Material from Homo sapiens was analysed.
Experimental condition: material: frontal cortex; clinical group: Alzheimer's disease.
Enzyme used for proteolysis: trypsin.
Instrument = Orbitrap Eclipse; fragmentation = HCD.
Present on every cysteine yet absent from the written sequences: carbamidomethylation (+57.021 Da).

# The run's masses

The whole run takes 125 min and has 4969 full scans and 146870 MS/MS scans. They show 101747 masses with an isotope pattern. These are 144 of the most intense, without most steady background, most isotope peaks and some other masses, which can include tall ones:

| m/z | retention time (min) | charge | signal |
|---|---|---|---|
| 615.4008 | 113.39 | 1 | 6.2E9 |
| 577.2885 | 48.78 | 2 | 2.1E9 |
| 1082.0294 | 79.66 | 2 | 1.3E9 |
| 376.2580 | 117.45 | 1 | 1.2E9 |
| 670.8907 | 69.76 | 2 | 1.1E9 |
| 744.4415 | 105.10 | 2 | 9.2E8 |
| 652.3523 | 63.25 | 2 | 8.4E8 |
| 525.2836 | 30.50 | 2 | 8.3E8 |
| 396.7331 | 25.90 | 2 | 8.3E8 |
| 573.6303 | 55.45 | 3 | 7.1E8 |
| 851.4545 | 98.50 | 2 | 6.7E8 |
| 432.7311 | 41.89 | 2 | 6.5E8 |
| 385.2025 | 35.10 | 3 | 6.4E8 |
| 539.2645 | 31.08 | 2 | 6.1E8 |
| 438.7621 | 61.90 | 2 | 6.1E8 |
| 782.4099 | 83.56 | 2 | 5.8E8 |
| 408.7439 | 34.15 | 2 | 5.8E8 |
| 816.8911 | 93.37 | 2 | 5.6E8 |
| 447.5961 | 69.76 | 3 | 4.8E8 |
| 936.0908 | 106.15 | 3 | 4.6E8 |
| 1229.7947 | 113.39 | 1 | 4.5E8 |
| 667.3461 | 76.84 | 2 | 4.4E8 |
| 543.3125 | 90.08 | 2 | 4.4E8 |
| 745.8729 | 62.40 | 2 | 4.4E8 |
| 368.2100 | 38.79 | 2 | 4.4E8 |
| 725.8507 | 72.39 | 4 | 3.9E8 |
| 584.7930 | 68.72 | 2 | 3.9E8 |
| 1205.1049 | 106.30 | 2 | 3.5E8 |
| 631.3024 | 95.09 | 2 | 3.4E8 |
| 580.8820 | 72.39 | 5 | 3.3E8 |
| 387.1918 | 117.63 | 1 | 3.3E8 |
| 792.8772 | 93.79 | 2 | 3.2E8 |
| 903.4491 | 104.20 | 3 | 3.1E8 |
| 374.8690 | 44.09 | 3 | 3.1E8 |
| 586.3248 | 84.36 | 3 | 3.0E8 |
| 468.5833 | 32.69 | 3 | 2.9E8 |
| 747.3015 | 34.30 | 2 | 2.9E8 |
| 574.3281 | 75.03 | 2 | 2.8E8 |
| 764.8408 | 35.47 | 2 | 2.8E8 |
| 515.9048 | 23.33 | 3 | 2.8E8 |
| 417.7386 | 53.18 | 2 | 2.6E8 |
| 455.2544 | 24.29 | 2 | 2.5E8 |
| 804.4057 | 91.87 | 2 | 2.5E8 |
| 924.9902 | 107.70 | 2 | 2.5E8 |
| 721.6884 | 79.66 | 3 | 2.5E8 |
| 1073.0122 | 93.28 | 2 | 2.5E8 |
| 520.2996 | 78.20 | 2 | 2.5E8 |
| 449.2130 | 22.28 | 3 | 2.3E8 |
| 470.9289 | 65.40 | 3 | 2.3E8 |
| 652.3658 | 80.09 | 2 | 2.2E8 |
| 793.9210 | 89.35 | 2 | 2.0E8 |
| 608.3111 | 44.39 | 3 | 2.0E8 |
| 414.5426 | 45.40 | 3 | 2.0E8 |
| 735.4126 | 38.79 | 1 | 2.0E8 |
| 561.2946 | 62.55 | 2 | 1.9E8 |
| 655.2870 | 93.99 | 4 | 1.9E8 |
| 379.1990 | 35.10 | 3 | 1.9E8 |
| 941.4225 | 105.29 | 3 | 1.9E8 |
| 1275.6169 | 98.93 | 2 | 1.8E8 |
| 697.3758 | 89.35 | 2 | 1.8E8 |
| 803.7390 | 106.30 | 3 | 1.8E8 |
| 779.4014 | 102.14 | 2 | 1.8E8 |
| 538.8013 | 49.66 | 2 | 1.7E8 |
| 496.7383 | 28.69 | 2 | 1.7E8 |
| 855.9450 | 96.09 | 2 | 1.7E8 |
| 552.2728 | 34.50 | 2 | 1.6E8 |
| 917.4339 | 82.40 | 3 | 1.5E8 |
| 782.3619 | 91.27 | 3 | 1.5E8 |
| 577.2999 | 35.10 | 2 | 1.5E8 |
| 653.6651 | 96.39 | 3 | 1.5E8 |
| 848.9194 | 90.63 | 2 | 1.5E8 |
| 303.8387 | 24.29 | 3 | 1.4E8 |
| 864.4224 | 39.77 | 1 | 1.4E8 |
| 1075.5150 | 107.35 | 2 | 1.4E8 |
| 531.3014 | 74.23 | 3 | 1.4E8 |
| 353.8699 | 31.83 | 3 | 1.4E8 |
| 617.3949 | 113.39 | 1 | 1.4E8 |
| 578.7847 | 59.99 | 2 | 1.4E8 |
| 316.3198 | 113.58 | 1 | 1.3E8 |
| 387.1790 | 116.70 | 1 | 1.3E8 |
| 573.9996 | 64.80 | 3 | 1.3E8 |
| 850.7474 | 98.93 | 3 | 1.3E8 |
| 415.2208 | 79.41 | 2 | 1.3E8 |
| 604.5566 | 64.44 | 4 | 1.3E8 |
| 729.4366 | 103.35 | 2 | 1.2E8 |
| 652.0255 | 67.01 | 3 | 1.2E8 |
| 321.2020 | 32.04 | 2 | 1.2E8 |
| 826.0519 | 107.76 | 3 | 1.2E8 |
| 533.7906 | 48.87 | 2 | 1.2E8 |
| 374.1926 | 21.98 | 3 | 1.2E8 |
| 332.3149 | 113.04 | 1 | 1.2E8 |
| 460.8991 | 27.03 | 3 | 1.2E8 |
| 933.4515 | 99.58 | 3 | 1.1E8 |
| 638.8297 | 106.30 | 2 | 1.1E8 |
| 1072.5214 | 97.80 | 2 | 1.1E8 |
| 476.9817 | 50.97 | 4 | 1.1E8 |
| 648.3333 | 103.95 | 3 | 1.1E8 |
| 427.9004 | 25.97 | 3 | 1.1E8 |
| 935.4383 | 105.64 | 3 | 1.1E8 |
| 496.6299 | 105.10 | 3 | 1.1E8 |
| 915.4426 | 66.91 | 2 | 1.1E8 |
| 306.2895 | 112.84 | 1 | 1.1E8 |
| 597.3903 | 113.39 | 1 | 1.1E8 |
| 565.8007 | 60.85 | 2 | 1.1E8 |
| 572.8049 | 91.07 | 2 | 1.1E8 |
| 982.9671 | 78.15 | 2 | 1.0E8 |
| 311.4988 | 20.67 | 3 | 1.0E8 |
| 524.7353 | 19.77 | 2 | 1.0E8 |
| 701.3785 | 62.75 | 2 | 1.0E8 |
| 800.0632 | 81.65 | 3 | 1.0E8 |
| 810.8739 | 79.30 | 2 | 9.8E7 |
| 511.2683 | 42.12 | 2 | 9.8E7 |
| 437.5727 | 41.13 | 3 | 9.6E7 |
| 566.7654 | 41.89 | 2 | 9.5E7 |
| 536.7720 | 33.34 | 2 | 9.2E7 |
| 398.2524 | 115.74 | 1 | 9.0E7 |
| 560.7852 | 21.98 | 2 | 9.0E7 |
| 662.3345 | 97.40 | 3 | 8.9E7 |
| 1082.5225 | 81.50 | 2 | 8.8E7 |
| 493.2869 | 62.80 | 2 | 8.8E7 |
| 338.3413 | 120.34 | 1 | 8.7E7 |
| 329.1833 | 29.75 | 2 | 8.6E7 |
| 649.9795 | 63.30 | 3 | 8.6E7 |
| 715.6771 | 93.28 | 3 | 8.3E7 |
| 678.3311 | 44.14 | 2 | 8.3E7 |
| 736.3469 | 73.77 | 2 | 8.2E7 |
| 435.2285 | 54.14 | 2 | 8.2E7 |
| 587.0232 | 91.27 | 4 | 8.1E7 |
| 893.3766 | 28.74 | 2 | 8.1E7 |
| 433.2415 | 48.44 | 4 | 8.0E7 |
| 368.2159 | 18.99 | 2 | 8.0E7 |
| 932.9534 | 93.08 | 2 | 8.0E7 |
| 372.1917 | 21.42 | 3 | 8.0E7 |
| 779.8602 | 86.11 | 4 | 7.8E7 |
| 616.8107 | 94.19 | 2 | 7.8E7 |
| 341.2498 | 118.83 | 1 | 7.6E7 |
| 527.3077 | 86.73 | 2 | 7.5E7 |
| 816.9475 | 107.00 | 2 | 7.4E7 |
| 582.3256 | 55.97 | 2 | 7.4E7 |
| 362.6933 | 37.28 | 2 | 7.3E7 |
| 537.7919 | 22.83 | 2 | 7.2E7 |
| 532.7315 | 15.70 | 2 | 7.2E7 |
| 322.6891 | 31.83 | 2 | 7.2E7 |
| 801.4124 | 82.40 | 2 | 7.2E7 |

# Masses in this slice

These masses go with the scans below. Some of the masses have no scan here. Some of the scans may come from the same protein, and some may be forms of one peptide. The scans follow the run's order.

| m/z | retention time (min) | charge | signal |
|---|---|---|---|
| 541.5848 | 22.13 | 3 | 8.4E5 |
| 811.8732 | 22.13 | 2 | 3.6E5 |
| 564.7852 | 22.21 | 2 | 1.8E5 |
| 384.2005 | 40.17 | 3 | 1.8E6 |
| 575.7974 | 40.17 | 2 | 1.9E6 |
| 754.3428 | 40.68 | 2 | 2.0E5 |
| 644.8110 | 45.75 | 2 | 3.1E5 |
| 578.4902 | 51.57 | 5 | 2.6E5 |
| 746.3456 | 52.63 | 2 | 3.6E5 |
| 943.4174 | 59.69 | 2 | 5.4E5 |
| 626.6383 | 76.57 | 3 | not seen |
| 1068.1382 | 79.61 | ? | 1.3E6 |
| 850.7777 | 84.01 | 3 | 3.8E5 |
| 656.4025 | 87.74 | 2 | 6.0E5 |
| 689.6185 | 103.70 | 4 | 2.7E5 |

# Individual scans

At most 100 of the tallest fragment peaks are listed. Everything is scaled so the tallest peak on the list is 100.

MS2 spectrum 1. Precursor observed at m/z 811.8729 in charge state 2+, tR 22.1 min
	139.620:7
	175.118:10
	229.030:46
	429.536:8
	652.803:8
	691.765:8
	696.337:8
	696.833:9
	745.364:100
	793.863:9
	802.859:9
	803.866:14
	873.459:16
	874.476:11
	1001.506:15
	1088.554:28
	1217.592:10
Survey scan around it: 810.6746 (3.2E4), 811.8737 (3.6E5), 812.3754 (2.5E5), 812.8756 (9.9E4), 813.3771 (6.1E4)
ID: GSSSSESQKPCEALR
Certainty: very strong
Also possible: none
From: Calcium/calmodulin-dependent protein kinase kinase 2 (CAMKK2, Q96RR4)
Interpreted peaks:
mz,ion
745.364,y6
1088.554,y9
873.459,y7
1001.506,y8
1217.592,y10
175.118,y1
696.833,y12++ isotope
802.859,p-H2O++
696.337,y12++

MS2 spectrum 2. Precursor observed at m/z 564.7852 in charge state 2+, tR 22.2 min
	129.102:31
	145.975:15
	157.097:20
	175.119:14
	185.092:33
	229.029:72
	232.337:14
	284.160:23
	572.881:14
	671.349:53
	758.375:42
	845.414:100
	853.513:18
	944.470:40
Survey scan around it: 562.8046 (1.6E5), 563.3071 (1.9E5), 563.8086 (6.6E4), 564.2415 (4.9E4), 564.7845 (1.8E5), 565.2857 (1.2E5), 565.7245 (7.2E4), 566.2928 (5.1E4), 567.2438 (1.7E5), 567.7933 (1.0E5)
ID: SPVSSPQSSPR
Certainty: very strong
Also possible: none
From: Calcium/calmodulin-dependent protein kinase kinase 2 (CAMKK2, Q96RR4)
Interpreted peaks:
mz,ion
845.414,y8
671.349,y6
758.375,y7
944.470,y9
185.092,b2
284.160,b3
157.097,a2
175.119,y1

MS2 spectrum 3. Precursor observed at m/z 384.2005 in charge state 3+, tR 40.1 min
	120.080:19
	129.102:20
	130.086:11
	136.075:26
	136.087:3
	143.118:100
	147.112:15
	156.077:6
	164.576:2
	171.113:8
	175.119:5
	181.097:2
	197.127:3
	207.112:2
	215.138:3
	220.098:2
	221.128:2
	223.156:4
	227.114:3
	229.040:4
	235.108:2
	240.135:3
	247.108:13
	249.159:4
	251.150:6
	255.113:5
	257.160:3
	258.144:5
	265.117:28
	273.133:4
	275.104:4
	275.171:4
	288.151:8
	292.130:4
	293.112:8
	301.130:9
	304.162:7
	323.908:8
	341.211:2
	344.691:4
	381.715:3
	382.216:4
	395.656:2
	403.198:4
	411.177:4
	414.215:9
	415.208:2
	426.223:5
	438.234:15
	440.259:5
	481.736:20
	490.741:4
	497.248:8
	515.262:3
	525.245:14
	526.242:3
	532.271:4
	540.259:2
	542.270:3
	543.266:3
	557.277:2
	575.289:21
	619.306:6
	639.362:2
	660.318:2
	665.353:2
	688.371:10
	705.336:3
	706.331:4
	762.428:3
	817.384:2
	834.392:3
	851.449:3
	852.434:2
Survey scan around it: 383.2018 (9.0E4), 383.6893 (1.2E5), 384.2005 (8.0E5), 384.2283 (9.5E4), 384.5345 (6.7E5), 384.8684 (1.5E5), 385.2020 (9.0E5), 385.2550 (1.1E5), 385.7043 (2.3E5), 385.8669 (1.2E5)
ID: GIEYLHYQK
Certainty: very strong
Also possible: none
From: Calcium/calmodulin-dependent protein kinase kinase 2 (CAMKK2, Q96RR4)
Interpreted peaks:
mz,ion
143.118,a2
265.117,internal EY-CO
136.075,imm. Y
575.289,y4
129.102,y1-H2O
481.736,y7-H2O++
438.234,y3
147.112,y1
130.086,y1-NH3
688.371,y5
301.130,internal HY
414.215,internal YLH
171.113,b2
288.151,y4++
293.112,internal EY
251.150,internal LH
426.223,y6++
258.144,y2-NH3
344.691,y5++
275.104,internal EY-H2O
292.130,internal YQ
275.171,y2
273.133,internal HY-CO
223.156,internal LH-CO
490.741,y7++
257.160,y2-H2O
542.270,internal LHYQ
851.449,y6

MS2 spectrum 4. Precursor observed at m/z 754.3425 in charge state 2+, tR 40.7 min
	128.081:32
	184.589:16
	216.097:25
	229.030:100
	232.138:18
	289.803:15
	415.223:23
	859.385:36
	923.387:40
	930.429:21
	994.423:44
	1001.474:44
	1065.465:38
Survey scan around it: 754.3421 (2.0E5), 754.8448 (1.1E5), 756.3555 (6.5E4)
ID: SQGGLAAGGSLDM[Oxidation]N[Deamidated]GR
Certainty: strong
Also possible: none
From: Calcium/calmodulin-dependent protein kinase kinase 2 (CAMKK2, Q96RR4)
Interpreted peaks:
mz,ion
994.423,y10
923.387,y9
1065.465,y11
859.385,y9-CH4SO
216.097,b2
930.429,y10-CH4SO
232.138,y2

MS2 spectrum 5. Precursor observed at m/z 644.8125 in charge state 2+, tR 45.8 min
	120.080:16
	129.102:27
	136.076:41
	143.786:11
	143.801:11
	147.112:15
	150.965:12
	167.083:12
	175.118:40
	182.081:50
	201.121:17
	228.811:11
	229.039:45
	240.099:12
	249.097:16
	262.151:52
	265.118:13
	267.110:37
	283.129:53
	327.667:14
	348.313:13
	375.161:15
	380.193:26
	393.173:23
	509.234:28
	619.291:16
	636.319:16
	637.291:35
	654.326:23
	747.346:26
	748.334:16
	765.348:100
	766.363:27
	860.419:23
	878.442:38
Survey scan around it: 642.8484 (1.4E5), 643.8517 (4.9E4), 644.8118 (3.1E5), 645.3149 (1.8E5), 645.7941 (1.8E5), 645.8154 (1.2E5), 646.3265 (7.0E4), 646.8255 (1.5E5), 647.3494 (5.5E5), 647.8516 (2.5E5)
ID: EHIEQQIQTY
Certainty: very strong
Also possible: none
From: Exocyst complex component 7 (EXOC7, Q9UPT5)
Interpreted peaks:
mz,ion
765.348,b6
283.129,y2
182.081,y1
136.076,imm. Y
878.442,b7
267.110,b2
637.291,b5
509.234,b4
380.193,b3
747.346,b6-H2O
393.173,y3-H2O
860.419,b7-H2O
249.097,b2-H2O
748.334,b6-NH3
619.291,b5-H2O
265.118,y2-H2O

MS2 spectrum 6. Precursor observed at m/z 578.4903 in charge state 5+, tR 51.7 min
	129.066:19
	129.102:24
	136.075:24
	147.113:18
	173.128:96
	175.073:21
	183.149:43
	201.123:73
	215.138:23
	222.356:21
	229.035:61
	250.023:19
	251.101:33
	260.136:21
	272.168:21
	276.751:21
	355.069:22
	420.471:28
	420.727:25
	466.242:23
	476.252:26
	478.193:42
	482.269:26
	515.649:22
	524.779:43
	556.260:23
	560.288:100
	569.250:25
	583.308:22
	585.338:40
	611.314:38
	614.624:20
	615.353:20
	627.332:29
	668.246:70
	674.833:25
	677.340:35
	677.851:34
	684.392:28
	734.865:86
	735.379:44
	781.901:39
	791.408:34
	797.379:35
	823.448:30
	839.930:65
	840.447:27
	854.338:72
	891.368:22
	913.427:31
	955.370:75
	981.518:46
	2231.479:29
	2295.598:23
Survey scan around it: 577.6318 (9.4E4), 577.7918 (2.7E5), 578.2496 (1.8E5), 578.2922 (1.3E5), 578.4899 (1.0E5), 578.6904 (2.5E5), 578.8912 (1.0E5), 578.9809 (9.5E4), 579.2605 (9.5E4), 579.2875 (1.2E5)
ID: DRPLEADGQEVPLDTSGSQARPHLSGR
Certainty: strong
Also possible: none
From: Calcium/calmodulin-dependent protein kinase kinase 2 (CAMKK2, Q96RR4)
Interpreted peaks:
mz,ion
560.288,y16+++
734.865,y14++
839.930,y16++
611.314,b5
797.379,b7
677.340,y13++
791.408,y15++
482.269,b4
556.260,b10++
583.308,y11++

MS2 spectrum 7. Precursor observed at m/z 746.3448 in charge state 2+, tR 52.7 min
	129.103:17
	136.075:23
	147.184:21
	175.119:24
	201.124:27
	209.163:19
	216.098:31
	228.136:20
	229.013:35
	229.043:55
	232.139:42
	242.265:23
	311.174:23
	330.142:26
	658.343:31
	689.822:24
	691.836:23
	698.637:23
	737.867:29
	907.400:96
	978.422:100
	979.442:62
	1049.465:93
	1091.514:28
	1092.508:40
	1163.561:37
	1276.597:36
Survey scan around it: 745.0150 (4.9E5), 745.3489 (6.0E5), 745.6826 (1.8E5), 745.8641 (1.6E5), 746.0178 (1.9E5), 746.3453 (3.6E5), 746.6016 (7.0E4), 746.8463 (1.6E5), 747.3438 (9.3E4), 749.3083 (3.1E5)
Relative to scan 4, the neutral mass is about 16.00 Da lighter. Shared peaks include that scan's b2 and y2. Shifted by that mass: scan 4's y9 to 907.400, y10 to 978.422, y11 to 1049.465.
ID: SQGGLAAGGSLDMN[Deamidated]GR
Certainty: strong
Also possible: none
From: Calcium/calmodulin-dependent protein kinase kinase 2 (CAMKK2, Q96RR4)
Interpreted peaks:
mz,ion
978.422,y10
907.400,y9
1049.465,y11
232.139,y2
1276.597,y14
216.098,b2
201.124,internal SL
330.142,b4
175.119,y1
228.136,internal GGL

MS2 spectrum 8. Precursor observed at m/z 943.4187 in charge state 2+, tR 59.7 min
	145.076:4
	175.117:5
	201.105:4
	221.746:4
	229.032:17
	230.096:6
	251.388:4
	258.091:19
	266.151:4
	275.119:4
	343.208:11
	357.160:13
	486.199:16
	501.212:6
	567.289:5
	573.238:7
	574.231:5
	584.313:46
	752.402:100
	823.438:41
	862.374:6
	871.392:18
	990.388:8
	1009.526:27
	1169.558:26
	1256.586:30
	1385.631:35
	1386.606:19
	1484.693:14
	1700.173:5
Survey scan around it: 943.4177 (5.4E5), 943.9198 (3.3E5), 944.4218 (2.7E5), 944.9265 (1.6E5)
ID: GSPCVESCWAPAPGSPAR
Certainty: very strong
Also possible: none
From: Calcium/calmodulin-dependent protein kinase kinase 2 (CAMKK2, Q96RR4)
Interpreted peaks:
mz,ion
752.402,y8
584.313,y6
823.438,y9
1385.631,y13
1256.586,y12
1009.526,y10
1169.558,y11
258.091,internal PC
871.392,y16++
486.199,internal PCVE
1484.693,y14
357.160,internal PCV
343.208,y3
230.096,internal PC-CO
862.374,y16-H2O++
501.212,b5
567.289,y6-NH3
175.117,y1
266.151,internal PAP

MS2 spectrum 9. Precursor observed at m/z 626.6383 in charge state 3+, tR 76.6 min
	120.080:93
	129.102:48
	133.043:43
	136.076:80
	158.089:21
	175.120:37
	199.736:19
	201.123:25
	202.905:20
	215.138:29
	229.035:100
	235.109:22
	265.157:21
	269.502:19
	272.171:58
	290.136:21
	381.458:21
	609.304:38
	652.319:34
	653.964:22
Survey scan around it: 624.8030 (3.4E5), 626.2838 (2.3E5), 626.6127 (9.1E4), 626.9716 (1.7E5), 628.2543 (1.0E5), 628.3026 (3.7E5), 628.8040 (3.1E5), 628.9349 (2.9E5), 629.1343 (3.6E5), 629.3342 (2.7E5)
ID: no reliable match

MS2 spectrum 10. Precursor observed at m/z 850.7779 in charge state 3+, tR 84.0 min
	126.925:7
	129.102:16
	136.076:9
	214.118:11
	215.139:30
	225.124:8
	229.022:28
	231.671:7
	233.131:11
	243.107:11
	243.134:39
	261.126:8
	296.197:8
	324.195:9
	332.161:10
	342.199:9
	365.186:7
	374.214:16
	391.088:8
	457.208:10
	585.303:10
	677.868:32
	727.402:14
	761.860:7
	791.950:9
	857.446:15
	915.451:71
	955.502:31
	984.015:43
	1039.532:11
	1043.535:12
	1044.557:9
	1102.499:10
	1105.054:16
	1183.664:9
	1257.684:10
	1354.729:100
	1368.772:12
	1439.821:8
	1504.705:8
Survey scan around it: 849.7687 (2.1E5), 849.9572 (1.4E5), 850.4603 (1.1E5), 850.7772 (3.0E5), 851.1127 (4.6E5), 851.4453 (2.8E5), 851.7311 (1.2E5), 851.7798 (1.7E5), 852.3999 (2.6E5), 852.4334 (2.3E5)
ID: ELVNQGPVMEVPTLKPLSEDQAR
Certainty: very strong
Also possible: none
From: Calcium/calmodulin-dependent protein kinase kinase 2 (CAMKK2, Q96RR4)
Interpreted peaks:
mz,ion
1354.729,y12
915.451,y8
984.015,y18++
243.134,b2
677.868,y12++
955.502,y17++
215.139,a2
1105.054,y20++
374.214,y3
857.446,y15++
727.402,y13++
1043.535,y9
1039.532,y19-NH3++
214.118,internal VN
243.107,internal NQ
1257.684,y11
457.208,internal PVME
324.195,b3-H2O
342.199,b3
225.124,b2-H2O

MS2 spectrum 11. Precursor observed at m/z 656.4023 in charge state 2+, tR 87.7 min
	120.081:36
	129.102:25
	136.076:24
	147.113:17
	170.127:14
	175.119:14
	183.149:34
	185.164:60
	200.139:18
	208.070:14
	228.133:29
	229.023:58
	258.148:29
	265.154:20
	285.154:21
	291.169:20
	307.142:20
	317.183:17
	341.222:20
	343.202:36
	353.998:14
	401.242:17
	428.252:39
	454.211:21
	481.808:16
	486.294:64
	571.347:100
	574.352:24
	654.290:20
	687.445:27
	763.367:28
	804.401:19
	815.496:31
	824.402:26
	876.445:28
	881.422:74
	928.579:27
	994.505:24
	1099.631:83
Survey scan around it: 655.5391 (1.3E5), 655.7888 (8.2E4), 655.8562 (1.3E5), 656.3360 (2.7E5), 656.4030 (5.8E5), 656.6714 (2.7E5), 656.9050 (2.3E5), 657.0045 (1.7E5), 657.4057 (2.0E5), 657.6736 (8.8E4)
ID: VLGNLQLNLLSK
Certainty: strong
Also possible: none
From: Exocyst complex component 7 (EXOC7, Q9UPT5)
Interpreted peaks:
mz,ion
1099.631,y10
185.164,a2
428.252,internal NLLS
815.496,y7
687.445,y6
928.579,y8
129.102,y1-H2O
574.352,y5
285.154,internal LGN
147.113,y1

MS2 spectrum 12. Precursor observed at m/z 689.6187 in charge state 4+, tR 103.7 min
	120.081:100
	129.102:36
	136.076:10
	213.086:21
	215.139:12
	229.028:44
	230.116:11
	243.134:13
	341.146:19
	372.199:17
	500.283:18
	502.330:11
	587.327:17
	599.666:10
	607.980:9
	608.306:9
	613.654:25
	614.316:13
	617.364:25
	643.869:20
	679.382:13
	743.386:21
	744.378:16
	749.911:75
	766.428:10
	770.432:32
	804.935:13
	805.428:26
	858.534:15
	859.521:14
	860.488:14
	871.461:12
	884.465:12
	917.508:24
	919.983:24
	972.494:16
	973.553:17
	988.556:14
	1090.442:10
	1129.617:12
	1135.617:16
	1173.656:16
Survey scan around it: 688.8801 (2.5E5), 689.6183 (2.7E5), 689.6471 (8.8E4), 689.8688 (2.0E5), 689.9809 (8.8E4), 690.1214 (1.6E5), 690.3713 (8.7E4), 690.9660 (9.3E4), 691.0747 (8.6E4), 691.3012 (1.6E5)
ID: IKSQALEFPDQPDIAEDLKDLITR
Certainty: strong
Also possible: none
From: Calcium/calmodulin-dependent protein kinase kinase 2 (CAMKK2, Q96RR4)
Interpreted peaks:
mz,ion
120.081,imm. F
749.911,y13++
770.432,b7
805.428,y14-NH3++
613.654,y16+++
617.364,y5
919.983,y16++
917.508,b8
743.386,y19+++
213.086,internal PD
643.869,y11++
341.146,internal PDQ
500.283,y13+++
973.553,y8
587.327,y10++
1173.656,y10
858.534,y7
243.134,internal LE
804.935,y14-H2O++
215.139,internal IT
871.461,y15++
502.330,y4

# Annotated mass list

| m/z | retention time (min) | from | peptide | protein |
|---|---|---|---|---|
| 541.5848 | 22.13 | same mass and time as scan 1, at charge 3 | GSSSSESQKPCEALR | CAMKK2 |
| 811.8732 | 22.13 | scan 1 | GSSSSESQKPCEALR | CAMKK2 |
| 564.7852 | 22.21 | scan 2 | SPVSSPQSSPR | CAMKK2 |
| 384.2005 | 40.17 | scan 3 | GIEYLHYQK | CAMKK2 |
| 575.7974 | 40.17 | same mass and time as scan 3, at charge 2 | GIEYLHYQK | CAMKK2 |
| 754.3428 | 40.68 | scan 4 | SQGGLAAGGSLDM[Oxidation]N[Deamidated]GR | CAMKK2 |
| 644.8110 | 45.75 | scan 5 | EHIEQQIQTY | EXOC7 |
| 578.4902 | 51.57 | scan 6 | DRPLEADGQEVPLDTSGSQARPHLSGR | CAMKK2 |
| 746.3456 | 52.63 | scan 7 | SQGGLAAGGSLDMN[Deamidated]GR | CAMKK2 |
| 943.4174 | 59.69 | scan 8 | GSPCVESCWAPAPGSPAR | CAMKK2 |
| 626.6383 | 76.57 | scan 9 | no label | - |
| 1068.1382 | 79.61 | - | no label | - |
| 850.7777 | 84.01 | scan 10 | ELVNQGPVMEVPTLKPLSEDQAR | CAMKK2 |
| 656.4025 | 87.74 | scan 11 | VLGNLQLNLLSK | EXOC7 |
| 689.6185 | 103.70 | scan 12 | IKSQALEFPDQPDIAEDLKDLITR | CAMKK2 |

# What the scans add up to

- Scans 1, 2, 3, 4, 6, 7, 8, 10 and 12: 8 peptides of Calcium/calmodulin-dependent protein kinase kinase 2 (CAMKK2, Q96RR4). These scans cover residues 24-38, 71-97, 105-120, 129-139, 268-290, 299-307, 402-425 and 558-575 of its 588 residues.
- Scans 5 and 11: 2 peptides of Exocyst complex component 7 (EXOC7, Q9UPT5). These scans cover residues 552-563 and 610-619 of its 735 residues.